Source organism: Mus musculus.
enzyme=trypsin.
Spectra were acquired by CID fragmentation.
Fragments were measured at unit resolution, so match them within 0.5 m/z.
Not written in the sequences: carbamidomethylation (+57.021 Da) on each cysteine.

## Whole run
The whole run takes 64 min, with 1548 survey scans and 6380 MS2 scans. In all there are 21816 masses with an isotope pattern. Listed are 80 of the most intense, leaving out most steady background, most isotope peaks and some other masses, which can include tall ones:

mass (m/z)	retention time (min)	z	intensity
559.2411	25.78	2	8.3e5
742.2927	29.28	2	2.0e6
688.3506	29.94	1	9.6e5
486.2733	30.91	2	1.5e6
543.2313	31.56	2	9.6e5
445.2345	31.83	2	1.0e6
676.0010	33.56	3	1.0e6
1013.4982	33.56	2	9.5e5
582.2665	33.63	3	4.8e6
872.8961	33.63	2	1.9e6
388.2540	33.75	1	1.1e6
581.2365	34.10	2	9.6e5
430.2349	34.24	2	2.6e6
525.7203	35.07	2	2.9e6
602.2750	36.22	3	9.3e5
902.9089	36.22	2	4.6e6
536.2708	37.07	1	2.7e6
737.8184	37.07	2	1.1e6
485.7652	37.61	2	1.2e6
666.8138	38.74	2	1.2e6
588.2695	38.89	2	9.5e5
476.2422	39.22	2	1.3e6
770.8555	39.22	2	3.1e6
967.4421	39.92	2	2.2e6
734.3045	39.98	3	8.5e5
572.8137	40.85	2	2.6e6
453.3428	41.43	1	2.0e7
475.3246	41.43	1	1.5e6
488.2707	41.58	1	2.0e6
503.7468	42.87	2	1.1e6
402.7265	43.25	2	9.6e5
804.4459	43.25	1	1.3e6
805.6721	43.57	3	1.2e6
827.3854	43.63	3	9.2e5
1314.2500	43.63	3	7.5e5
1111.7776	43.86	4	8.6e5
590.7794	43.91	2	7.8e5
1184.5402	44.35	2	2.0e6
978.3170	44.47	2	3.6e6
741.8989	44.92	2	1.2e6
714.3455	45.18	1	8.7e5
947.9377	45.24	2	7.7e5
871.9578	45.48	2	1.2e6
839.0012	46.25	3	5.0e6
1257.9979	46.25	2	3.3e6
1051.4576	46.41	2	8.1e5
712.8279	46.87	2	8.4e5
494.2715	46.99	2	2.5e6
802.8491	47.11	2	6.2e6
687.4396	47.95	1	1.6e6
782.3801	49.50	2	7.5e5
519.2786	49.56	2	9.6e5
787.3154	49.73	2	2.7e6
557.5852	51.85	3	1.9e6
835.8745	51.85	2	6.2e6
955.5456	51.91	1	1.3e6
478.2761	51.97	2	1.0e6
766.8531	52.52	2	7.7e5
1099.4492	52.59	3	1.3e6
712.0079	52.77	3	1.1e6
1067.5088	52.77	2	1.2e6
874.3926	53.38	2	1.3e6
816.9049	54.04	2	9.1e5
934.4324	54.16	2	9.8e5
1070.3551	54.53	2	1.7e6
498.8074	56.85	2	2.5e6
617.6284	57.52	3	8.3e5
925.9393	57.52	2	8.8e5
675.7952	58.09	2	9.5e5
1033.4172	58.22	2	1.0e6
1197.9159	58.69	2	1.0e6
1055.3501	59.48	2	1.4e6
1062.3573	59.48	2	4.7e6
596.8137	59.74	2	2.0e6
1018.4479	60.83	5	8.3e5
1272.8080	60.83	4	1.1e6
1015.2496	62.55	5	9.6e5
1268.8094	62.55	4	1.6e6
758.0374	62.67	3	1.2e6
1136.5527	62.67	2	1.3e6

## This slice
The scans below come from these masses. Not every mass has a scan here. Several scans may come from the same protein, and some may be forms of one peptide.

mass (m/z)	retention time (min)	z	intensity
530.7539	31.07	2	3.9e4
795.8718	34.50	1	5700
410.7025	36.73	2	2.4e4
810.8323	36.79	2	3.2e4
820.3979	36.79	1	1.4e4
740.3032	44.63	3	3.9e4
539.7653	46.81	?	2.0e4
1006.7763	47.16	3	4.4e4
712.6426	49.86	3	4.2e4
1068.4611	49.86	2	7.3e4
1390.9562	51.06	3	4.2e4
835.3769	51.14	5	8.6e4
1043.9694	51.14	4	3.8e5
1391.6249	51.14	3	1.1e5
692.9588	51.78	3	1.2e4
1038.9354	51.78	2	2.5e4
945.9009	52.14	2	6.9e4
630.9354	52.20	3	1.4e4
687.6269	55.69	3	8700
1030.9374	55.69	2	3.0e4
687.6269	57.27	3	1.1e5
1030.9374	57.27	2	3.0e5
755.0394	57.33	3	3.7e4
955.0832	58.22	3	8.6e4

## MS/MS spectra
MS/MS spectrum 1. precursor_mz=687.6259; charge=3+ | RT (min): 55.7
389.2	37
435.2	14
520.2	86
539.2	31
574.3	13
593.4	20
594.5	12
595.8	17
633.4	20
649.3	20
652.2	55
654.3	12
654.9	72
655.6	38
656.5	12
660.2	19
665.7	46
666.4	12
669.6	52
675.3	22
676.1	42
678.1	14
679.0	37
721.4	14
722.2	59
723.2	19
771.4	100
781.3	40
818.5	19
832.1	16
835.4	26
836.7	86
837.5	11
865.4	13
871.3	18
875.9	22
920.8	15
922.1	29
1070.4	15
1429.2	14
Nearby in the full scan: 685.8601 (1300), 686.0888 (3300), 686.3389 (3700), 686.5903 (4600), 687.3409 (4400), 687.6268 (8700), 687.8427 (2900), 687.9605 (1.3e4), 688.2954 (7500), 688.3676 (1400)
Top hit: YFDSFGDLSSAS(ph)AIMGNAK (85%)
Source protein: Hemoglobin subunit beta-1 (Hbb-b1, P02088) (or a close relative)
Peak assignments: 389.2 is y4 | 520.2 is y5 | 595.8 is b11²⁺ | 633.4 is y6 | 652.2 is y14-H3PO4²⁺ | 654.9 is parent-H3PO4³⁺ | 660.2 is b5 | 665.7 is b13-H3PO4²⁺ | 679.0 is b12²⁺ | 722.2 is b14-H3PO4²⁺ | 771.4 is b14²⁺ | 818.5 is y16²⁺ | 836.7 is b15²⁺ | 865.4 is b16²⁺ | 871.3 is y8 | 875.9 is y17²⁺

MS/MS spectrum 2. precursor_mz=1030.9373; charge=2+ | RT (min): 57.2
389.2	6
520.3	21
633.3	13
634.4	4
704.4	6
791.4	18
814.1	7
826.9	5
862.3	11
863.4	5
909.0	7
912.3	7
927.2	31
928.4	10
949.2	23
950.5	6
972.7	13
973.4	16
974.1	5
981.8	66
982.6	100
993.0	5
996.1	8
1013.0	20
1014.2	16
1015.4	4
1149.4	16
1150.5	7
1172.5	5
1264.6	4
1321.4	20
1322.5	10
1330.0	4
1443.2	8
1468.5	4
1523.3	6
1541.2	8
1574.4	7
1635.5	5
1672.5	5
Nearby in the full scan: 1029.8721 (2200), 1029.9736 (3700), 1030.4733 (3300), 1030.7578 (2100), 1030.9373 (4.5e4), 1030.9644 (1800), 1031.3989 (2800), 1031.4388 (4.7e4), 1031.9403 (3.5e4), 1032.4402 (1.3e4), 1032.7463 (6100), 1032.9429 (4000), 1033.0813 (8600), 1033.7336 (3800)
The same neutral mass as scan 1, at another charge. A modification may sit on another residue here, which would move the fragments between the two sites. Shared peaks include scan 1's y4, y5 and y6.
Top hit: YFDS(ph)FGDLSSASAIMGNAK (98%)
Source protein: Hemoglobin subunit beta-1 (Hbb-b1, P02088) (or a close relative)
Peak assignments: 389.2 is y4 | 520.3 is y5 | 633.3 is y6 | 634.4 is y6 iso1 | 704.4 is y7 | 791.4 is y8 | 814.1 is b7-H3PO4 | 826.9 is y17-H3PO4²⁺ | 862.3 is y9 | 863.4 is y9 iso1 | 912.3 is b7 | 927.2 is b8-H3PO4 | 928.4 is b8-H3PO4 iso1 | 949.2 is y10 | 981.8 is parent-H3PO4²⁺ | 1149.4 is y12 | 1150.5 is y12 iso1 | 1172.5 is b11-H3PO4 | 1264.6 is y13 | 1321.4 is y14 | 1322.5 is y14 iso1 | 1468.5 is y15 | 1523.3 is b14-H2O | 1574.4 is b15-H3PO4 | 1635.5 is y16 | 1672.5 is b15

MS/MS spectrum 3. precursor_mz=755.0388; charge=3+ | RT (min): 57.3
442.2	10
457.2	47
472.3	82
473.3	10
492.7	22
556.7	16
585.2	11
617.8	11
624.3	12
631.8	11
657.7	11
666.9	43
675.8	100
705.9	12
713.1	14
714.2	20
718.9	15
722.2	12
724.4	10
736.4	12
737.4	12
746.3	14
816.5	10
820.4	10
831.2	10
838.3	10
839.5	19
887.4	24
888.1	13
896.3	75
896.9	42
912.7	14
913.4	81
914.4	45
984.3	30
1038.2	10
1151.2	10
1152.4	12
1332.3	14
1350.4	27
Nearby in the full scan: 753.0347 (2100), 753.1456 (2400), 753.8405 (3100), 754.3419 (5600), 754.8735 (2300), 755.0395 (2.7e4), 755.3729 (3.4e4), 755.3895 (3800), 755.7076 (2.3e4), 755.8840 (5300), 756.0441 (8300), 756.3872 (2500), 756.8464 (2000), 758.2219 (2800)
Top hit: TSS(ph)PGNTLSLLQAPCALPLDK (65%); TS(ph)SPGNTLSLLQAPCALPLDK (15%); T(ph)SSPGNTLSLLQAPCALPLDK (5%)
Same sequence; the site is what is uncertain.
Source protein: Phosphatidylinositol-3,5-bisphosphate 3-phosphatase MTMR3 (Mtmr3, Q8K296)
Peak assignments for the leading candidate: 457.2 is y8²⁺ | 472.3 is y4 | 473.3 is y4 iso1 | 492.7 is y9²⁺ | 556.7 is y10²⁺ | 585.2 is y5 | 624.3 is b6 | 666.9 is b13-H2O²⁺ | 675.8 is b13²⁺ | 724.4 is b14²⁺ | 816.5 is y7 | 820.4 is y15²⁺ | 838.3 is b8 | 887.4 is b17-H2O²⁺ | 896.3 is b17²⁺ or b18-H3PO4²⁺ | 913.4 is y8 | 914.4 is y8 iso1 | 984.3 is y9 | 1038.2 is y19²⁺ or b10 | 1350.4 is b13

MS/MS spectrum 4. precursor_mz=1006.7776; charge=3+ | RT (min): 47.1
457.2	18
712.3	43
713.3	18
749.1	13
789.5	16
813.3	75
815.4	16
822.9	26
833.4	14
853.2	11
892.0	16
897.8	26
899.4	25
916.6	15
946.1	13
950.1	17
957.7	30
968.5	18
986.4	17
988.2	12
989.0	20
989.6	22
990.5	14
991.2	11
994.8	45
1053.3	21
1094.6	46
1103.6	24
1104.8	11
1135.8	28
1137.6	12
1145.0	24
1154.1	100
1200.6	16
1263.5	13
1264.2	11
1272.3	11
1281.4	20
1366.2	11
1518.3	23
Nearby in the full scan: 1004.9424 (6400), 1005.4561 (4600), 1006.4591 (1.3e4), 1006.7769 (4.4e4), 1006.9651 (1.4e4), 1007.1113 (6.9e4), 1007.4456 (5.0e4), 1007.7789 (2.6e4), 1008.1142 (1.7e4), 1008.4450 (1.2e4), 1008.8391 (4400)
Top hit: VEFDEEFSGT(ph)PAEGTGEETLTPSAPVNK (55%); VEFDEEFS(ph)GTPAEGTGEETLTPSAPVNK (30%)
Same sequence; the site is what is uncertain.
Source protein: DNA topoisomerase 2-beta (Top2b, Q64511)
Peak assignments for the leading candidate: 457.2 is y4 | 712.3 is y7 | 713.3 is y7 iso1 | 749.1 is b6 | 813.3 is y8 | 815.4 is y16²⁺ | 899.4 is y18²⁺ | 1094.6 is b20-H2O²⁺ | 1103.6 is b20²⁺ | 1104.8 is b21-H3PO4²⁺ | 1135.8 is y22²⁺ | 1145.0 is b21-H2O²⁺ | 1154.1 is b21²⁺ | 1281.4 is b24²⁺ or b25-H3PO4²⁺ | 1518.3 is b13

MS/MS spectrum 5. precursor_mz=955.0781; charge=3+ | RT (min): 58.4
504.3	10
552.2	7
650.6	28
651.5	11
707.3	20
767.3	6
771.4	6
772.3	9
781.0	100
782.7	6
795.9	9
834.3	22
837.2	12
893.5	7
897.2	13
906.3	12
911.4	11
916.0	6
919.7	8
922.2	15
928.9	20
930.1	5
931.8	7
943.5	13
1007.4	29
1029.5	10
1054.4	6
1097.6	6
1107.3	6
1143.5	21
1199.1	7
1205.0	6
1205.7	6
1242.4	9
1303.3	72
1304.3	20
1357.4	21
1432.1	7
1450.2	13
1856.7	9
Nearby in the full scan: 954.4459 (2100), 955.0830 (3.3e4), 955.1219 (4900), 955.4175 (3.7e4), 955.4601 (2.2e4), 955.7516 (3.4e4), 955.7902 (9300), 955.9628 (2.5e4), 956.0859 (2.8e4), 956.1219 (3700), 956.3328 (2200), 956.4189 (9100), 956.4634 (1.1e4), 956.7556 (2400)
Top hit: TS(ph)FDQDSDVDIFPSDFTSEPPALPR (30%); TSFDQDS(ph)DVDIFPSDFTSEPPALPR (20%); T(ph)SFDQDSDVDIFPSDFTSEPPALPR (10%)
Same sequence; the site is what is uncertain.
Source protein: DNA topoisomerase 2-beta (Top2b, Q64511), if the peptide is right
Peak assignments for the leading candidate: 707.3 is y13²⁺ | 772.3 is y14-NH3²⁺ or y14-H2O²⁺ | 781.0 is y14²⁺ | 837.2 is y15²⁺ | 922.2 is parent-H3PO4³⁺ | 1097.6 is y10-NH3 | 1205.0 is b21²⁺ | 1303.3 is b11 | 1304.3 is b11 iso1 | 1450.2 is b12

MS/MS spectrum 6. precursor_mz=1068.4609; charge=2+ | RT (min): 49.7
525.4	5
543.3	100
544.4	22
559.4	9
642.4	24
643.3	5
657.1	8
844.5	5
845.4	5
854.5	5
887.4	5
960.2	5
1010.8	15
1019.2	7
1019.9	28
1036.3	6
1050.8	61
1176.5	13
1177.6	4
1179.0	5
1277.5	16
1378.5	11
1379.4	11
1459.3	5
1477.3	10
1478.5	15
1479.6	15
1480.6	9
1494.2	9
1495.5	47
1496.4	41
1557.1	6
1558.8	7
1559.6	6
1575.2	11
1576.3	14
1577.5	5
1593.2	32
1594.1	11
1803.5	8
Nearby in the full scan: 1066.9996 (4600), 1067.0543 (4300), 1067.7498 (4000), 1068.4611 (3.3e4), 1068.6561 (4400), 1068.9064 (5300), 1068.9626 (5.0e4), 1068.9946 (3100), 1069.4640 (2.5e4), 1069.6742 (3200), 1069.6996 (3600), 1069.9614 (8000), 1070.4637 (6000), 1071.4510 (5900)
Top hit: S(ph)FDNLTTTCENMVPLASR (90%); SFDNLT(ph)TTCENMVPLASR (5%)
Same sequence; the site is what is uncertain.
Source protein: Phosphatidylinositol-3,5-bisphosphate 3-phosphatase MTMR3 (Mtmr3, Q8K296)
Peak assignments for the leading candidate: 525.4 is y5-H2O | 543.3 is y5 | 544.4 is y5 iso1 | 559.4 is b5-H3PO4 | 642.4 is y6 | 643.3 is y6 iso1 | 657.1 is b5 | 887.4 is y8 | 960.2 is b8 | 1019.9 is parent-H3PO4²⁺ | 1176.5 is y10 | 1177.6 is y10 iso1 | 1277.5 is y11 | 1378.5 is y12 | 1379.4 is y12 iso1 | 1477.3 is b12-NH3 | 1494.2 is b12 | 1495.5 is b13-H3PO4 | 1496.4 is b13-H3PO4 iso1 | 1576.3 is b13-NH3 | 1577.5 is b13-NH3 iso1 | 1593.2 is b13 or y14 | 1803.5 is b15

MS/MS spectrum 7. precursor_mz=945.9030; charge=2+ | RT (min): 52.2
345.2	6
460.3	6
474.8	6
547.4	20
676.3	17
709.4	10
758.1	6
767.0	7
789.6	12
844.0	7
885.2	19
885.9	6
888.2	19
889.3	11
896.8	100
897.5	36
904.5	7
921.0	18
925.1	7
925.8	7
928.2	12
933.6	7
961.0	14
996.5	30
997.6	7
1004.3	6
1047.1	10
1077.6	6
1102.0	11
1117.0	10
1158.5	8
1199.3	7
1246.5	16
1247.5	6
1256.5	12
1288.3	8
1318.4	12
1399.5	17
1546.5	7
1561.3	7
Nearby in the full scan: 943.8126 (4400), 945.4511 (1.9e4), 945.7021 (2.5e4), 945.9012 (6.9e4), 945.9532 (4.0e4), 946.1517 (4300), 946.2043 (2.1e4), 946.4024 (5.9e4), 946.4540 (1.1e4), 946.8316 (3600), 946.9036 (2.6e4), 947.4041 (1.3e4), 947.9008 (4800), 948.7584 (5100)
Top hit: LFDVCGS(ph)QDLESDLGR (99%)
Source protein: DNA repair protein RAD50 (Rad50, P70388)
Peak assignments: 345.2 is y3 | 460.3 is y4 | 547.4 is y5 | 676.3 is y6 | 767.0 is y14-H3PO4²⁺ | 789.6 is y7 | 896.8 is parent-H3PO4²⁺ | 904.5 is y8 | 1004.3 is b9-H3PO4 | 1158.5 is y11-H3PO4 | 1199.3 is y10 | 1246.5 is b11-H3PO4 | 1247.5 is b11-H3PO4 iso1 | 1256.5 is y11 | 1318.4 is y12-H3PO4 | 1399.5 is y12-NH3 | 1546.5 is b13

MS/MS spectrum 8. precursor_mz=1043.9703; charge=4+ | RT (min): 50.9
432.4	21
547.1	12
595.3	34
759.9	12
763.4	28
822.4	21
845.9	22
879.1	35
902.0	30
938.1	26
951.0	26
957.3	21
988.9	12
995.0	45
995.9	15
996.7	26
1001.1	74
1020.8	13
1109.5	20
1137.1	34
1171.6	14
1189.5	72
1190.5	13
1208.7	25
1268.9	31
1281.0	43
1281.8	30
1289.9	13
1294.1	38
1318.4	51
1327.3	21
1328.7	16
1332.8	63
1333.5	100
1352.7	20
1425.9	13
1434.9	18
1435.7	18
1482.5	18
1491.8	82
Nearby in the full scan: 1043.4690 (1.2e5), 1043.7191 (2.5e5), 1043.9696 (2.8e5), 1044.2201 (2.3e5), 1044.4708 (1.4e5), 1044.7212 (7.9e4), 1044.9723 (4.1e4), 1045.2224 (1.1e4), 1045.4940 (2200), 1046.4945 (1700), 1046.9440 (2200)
Top hit: unassigned

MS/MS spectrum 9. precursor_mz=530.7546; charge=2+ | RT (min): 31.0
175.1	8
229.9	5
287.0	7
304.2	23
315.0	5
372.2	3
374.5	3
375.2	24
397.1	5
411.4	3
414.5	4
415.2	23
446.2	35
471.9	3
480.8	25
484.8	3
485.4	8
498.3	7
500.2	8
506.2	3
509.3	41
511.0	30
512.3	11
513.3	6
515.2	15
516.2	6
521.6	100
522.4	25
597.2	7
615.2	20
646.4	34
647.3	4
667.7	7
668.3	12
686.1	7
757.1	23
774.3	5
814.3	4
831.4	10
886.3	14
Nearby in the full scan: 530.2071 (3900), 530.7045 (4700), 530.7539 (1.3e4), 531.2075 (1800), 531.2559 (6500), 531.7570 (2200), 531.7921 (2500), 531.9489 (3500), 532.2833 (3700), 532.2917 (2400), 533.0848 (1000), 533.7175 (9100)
Top hit: (carb)-GEGQLSAAER (90%)
Source protein: Elongation factor 2 (Eef2, P58252)
Peak assignments: 175.1 is y1 | 229.9 is b2 | 287.0 is b3 | 304.2 is y2 | 375.2 is y3 | 397.1 is b4-H2O | 415.2 is b4 | 446.2 is y4 | 480.8 is y9²⁺ | 500.2 is a5 | 515.2 is y5-H2O | 521.6 is parent-H2O²⁺ | 597.2 is b6-H2O | 615.2 is b6 | 646.4 is y6 | 647.3 is y6 iso1 | 668.3 is b7-H2O | 774.3 is y7 | 814.3 is y8-NH3 | 831.4 is y8 | 886.3 is b9

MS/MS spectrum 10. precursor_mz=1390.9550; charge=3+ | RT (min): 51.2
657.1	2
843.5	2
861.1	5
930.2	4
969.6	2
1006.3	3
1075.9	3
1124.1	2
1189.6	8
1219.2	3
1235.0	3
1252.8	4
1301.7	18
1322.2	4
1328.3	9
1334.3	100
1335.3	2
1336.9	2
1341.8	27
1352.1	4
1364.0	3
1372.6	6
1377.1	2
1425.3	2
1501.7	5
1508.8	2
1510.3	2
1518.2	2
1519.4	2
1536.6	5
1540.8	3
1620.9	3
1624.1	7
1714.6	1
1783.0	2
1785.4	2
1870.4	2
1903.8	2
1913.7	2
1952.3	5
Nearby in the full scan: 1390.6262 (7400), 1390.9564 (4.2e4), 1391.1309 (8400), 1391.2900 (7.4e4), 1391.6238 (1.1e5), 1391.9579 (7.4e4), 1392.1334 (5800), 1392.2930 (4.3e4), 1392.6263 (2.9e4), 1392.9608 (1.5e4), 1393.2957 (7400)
Top hit: VAPPPPALT(ph)PDSQTVDSSCKT(ph)PEVSFLPEEASEDTGVR (30%); VAPPPPALT(ph)PDSQTVDSS(ph)CKTPEVSFLPEEASEDTGVR (10%); VAPPPPALT(ph)PDSQTVDS(ph)SCKTPEVSFLPEEASEDTGVR (10%); VAPPPPALT(ph)PDS(ph)QTVDSSCKTPEVSFLPEEASEDTGVR (5%)
Same sequence; the site is what is uncertain.
Source protein: Splicing factor, arginine/serine-rich 19 (Scaf1, Q5U4C3), if the peptide is right
Peak assignments for the leading candidate: 1189.6 is y11 | 1301.7 is y23-H2O²⁺ or y36-H3PO4³⁺ | 1328.3 is y36-H2O³⁺ | 1334.3 is y36³⁺ | 1536.6 is y14

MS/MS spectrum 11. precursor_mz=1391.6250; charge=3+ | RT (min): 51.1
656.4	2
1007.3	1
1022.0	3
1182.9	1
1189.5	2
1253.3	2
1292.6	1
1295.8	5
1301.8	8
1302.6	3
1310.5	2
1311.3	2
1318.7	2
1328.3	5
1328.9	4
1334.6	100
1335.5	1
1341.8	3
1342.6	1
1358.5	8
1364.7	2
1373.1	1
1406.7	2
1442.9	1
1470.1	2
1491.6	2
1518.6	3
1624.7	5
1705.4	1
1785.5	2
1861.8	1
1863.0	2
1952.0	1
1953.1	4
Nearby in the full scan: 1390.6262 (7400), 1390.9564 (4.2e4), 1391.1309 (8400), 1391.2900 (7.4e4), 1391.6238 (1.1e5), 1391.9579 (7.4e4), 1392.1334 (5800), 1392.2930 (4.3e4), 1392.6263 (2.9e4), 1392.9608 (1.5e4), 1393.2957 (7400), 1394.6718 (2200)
Top hit: VAPPPPALTPDS(ph)QTVDSSCKT(ph)PEVSFLPEEASEDTGVR isolated at M+2 (10%); VAPPPPALT(ph)PDSQTVDSSCKT(ph)PEVSFLPEEASEDTGVR isolated at M+2 (10%); VAPPPPALT(ph)PDSQTVDS(ph)SCKTPEVSFLPEEASEDTGVR isolated at M+2 (5%); VAPPPPALT(ph)PDSQTVDSS(ph)CKTPEVSFLPEEASEDTGVR isolated at M+2 (5%)
Same sequence; the site is what is uncertain.
Source protein: Splicing factor, arginine/serine-rich 19 (Scaf1, Q5U4C3), if the peptide is right
Peak assignments for the leading candidate: 1022.0 is y18²⁺ | 1189.5 is y11 | 1253.3 is y22²⁺ | 1310.5 is y23²⁺ | 1334.6 is y36³⁺ or b13-NH3 | 1518.6 is y14-H2O

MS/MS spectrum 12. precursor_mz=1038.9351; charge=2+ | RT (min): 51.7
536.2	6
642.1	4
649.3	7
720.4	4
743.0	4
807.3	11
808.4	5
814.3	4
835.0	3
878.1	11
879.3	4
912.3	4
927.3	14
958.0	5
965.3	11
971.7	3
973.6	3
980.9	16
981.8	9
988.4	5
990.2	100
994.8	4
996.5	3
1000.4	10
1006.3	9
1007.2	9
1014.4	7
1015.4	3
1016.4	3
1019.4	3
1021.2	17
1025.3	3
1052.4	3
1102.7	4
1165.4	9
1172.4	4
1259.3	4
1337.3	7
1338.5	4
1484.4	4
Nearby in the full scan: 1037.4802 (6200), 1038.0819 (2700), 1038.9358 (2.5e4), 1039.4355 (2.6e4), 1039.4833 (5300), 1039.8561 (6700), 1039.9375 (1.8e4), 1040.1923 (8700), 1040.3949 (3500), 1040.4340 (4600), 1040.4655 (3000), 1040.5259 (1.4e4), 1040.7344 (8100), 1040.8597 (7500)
Relative to scan 2, this peptide measures about 16.00 Da heavier. The peaks in common include scan 2's b7. Shifted by that mass: that scan's y5 to 536.2, y6 to 649.3, y7 to 720.4, y8 to 807.3, y9 to 878.1.
Top hit: YFDS(ph)FGDLSSASAIM(ox)GNAK (99%)
Source protein: Hemoglobin subunit beta-1 (Hbb-b1, P02088) (or a close relative)
Peak assignments: 536.2 is y5 | 642.1 is b5-H3PO4 | 649.3 is y6 | 720.4 is y7 | 743.0 is y15²⁺ | 807.3 is y8 | 808.4 is y8 iso1 | 814.3 is b7-H3PO4 | 835.0 is y17-H3PO4²⁺ | 878.1 is y9 | 879.3 is y9 iso1 | 912.3 is b7 | 927.3 is b8-H3PO4 | 965.3 is y10 | 990.2 is parent-H3PO4²⁺ | 1014.4 is b9-H3PO4 | 1015.4 is b9-H3PO4 iso1 | 1025.3 is b8 | 1052.4 is y11 | 1165.4 is y12 | 1172.4 is b11-H3PO4 | 1259.3 is b12-H3PO4 | 1484.4 is y15

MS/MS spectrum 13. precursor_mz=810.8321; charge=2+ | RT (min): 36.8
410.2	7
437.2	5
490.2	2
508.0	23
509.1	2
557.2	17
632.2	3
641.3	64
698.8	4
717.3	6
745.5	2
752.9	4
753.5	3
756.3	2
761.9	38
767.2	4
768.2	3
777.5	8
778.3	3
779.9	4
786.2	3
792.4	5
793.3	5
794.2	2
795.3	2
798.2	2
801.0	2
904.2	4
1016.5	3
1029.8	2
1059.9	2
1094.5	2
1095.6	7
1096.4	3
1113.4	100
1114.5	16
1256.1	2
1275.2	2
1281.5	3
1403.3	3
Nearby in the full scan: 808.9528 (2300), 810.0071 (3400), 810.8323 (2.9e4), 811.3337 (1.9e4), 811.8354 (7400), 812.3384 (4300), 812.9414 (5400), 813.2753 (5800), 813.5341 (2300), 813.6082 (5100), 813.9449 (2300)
Top hit: S(ph)GDPAPPDSPSWEAK (99%)
Source protein: Splicing factor, arginine/serine-rich 19 (Scaf1, Q5U4C3)
Peak assignments: 410.2 is b5-H3PO4 | 437.2 is b4 | 490.2 is b5-H2O | 508.0 is b5 | 509.1 is b5 iso1 | 557.2 is y10²⁺ | 632.2 is y12-H2O²⁺ | 641.3 is y12²⁺ | 698.8 is y13²⁺ | 717.3 is y6 | 761.9 is parent-H3PO4²⁺ | 786.2 is y7-H2O | 904.2 is b9 | 1016.5 is y9 | 1095.6 is y10-H2O | 1113.4 is y10 | 1114.5 is y10 iso1 | 1281.5 is y12 | 1403.3 is b13

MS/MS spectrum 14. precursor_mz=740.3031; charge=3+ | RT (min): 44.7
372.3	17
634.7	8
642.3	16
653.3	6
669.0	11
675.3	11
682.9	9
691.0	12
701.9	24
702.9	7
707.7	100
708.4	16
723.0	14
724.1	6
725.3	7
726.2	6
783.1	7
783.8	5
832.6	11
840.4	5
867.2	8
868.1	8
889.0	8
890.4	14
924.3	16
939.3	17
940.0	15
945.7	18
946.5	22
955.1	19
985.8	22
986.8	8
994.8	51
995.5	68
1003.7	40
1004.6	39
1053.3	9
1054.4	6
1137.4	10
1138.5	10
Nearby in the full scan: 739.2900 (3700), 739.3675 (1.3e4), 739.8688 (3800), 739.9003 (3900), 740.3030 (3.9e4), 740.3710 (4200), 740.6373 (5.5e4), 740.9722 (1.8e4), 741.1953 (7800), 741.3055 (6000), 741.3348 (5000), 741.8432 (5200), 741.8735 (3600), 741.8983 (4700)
Top hit: IVETINS(ph)DS(ph)DS(ph)EFGIPKK (90%)
Source protein: DNA topoisomerase 2-beta (Top2b, Q64511)
Peak assignments: 372.3 is y3 | 634.7 is y10²⁺ | 653.3 is b6-NH3 | 682.9 is y11-H2O²⁺ | 707.7 is parent-H3PO4³⁺ | 783.1 is y13-H3PO4²⁺ | 832.6 is y13²⁺ | 868.1 is b14²⁺ | 889.0 is y14²⁺ | 890.4 is y15-H3PO4²⁺ | 939.3 is y15²⁺ | 955.1 is y16-H3PO4²⁺ | 994.8 is y16-H2O²⁺ | 1003.7 is y16²⁺ | 1053.3 is y17²⁺

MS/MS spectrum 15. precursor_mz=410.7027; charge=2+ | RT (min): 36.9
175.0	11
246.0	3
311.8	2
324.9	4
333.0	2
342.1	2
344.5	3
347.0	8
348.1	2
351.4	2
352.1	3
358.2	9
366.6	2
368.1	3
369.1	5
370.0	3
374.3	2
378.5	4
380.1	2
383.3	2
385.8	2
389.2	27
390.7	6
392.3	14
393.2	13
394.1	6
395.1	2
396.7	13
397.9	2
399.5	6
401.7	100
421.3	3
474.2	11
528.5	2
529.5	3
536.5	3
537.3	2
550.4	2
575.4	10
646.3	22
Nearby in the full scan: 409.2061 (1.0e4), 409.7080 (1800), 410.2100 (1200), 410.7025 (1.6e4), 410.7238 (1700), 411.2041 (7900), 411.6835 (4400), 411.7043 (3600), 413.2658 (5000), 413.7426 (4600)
Top hit: (carb)-MATGLER (90%)
Source protein: Heterogeneous nuclear ribonucleoprotein M (Hnrnpm, Q9D0E1)
Peak assignments: 175.0 is b1 or y1 | 246.0 is b2 | 347.0 is b3 | 401.7 is parent-H2O²⁺ | 474.2 is y4 | 575.4 is y5 | 646.3 is y6 or b6

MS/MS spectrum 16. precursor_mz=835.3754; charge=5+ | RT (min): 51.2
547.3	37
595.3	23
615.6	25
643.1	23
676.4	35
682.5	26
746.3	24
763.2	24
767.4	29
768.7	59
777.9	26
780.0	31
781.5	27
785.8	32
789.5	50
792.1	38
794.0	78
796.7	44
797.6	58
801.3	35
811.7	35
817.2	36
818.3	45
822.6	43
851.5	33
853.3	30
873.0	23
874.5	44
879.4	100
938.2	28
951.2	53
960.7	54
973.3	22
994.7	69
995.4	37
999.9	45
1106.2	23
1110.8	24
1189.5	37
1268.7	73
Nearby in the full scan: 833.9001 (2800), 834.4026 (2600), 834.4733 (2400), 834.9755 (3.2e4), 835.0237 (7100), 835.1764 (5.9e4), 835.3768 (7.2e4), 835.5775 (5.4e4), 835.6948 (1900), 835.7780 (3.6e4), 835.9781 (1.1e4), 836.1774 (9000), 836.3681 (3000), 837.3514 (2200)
Top hit: VAPPPPALT(ph)PDSQTVDSSCKT(ph)PEVSFLPEEASEDTGVR isolated at M+2 (20%); VAPPPPALT(ph)PDS(ph)QTVDSSCKTPEVSFLPEEASEDTGVR isolated at M+2 (15%); VAPPPPALT(ph)PDSQTVDSS(ph)CKTPEVSFLPEEASEDTGVR isolated at M+2 (10%); VAPPPPALT(ph)PDSQTVDS(ph)SCKTPEVSFLPEEASEDTGVR isolated at M+2 (10%)
Same sequence; the site is what is uncertain.
Source protein: Splicing factor, arginine/serine-rich 19 (Scaf1, Q5U4C3), if the peptide is right
Peak assignments for the leading candidate: 547.3 is y5 | 595.3 is y11²⁺ | 676.4 is y6 | 746.3 is y7-NH3 | 763.2 is y7 | 777.9 is y20³⁺ | 973.3 is y18-H3PO4²⁺ | 1189.5 is y11 | 1268.7 is b23²⁺

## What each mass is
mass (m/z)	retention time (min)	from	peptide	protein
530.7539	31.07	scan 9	(carb)-GEGQLSAAER	Eef2
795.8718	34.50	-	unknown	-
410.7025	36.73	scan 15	(carb)-MATGLER	Hnrnpm
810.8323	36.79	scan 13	S(ph)GDPAPPDSPSWEAK	Scaf1
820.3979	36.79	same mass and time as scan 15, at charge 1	(carb)-MATGLER	Hnrnpm
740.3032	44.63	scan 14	IVETINS(ph)DS(ph)DS(ph)EFGIPKK	Top2b
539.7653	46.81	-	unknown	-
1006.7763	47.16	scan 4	VEFDEEFSGT(ph)PAEGTGEETLTPSAPVNK (site uncertain)	Top2b
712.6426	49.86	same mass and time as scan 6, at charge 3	S(ph)FDNLTTTCENMVPLASR (site uncertain)	Mtmr3
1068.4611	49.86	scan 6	S(ph)FDNLTTTCENMVPLASR (site uncertain)	Mtmr3
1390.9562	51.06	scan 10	VAPPPPALT(ph)PDSQTVDSSCKT(ph)PEVSFLPEEASEDTGVR (only a guess)	Scaf1, if the peptide is right
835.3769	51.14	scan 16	VAPPPPALT(ph)PDSQTVDSSCKT(ph)PEVSFLPEEASEDTGVR isolated at M+2 (only a guess)	Scaf1, if the peptide is right
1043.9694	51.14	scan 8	unknown	-
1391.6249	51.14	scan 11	VAPPPPALTPDS(ph)QTVDSSCKT(ph)PEVSFLPEEASEDTGVR isolated at M+2 (only a guess)	Scaf1, if the peptide is right
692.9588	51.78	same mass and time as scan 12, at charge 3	YFDS(ph)FGDLSSASAIM(ox)GNAK	Hbb-b1 (or a close relative)
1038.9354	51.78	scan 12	YFDS(ph)FGDLSSASAIM(ox)GNAK	Hbb-b1 (or a close relative)
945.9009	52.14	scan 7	LFDVCGS(ph)QDLESDLGR	Rad50
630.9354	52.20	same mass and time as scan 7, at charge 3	LFDVCGS(ph)QDLESDLGR	Rad50
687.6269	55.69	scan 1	YFDSFGDLSSAS(ph)AIMGNAK	Hbb-b1 (or a close relative)
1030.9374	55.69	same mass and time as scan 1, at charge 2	YFDSFGDLSSAS(ph)AIMGNAK	Hbb-b1 (or a close relative)
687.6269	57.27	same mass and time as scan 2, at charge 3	YFDS(ph)FGDLSSASAIMGNAK	Hbb-b1 (or a close relative)
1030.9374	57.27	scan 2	YFDS(ph)FGDLSSASAIMGNAK	Hbb-b1 (or a close relative)
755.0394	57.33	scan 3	TSS(ph)PGNTLSLLQAPCALPLDK (site uncertain)	Mtmr3
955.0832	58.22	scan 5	TS(ph)FDQDSDVDIFPSDFTSEPPALPR (only a guess)	Top2b, if the peptide is right

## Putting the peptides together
- Scans 3 and 6: 2 peptides of Phosphatidylinositol-3,5-bisphosphate 3-phosphatase MTMR3 (Mtmr3, Q8K296). These scans cover residues 613-630 and 899-919 of its 1196 residues.
- Scans 4 and 14: 2 peptides of DNA topoisomerase 2-beta (Top2b, Q64511). These scans cover residues 1260-1287 and 1503-1520 of its 1612 residues. Scan 5 may belong here too.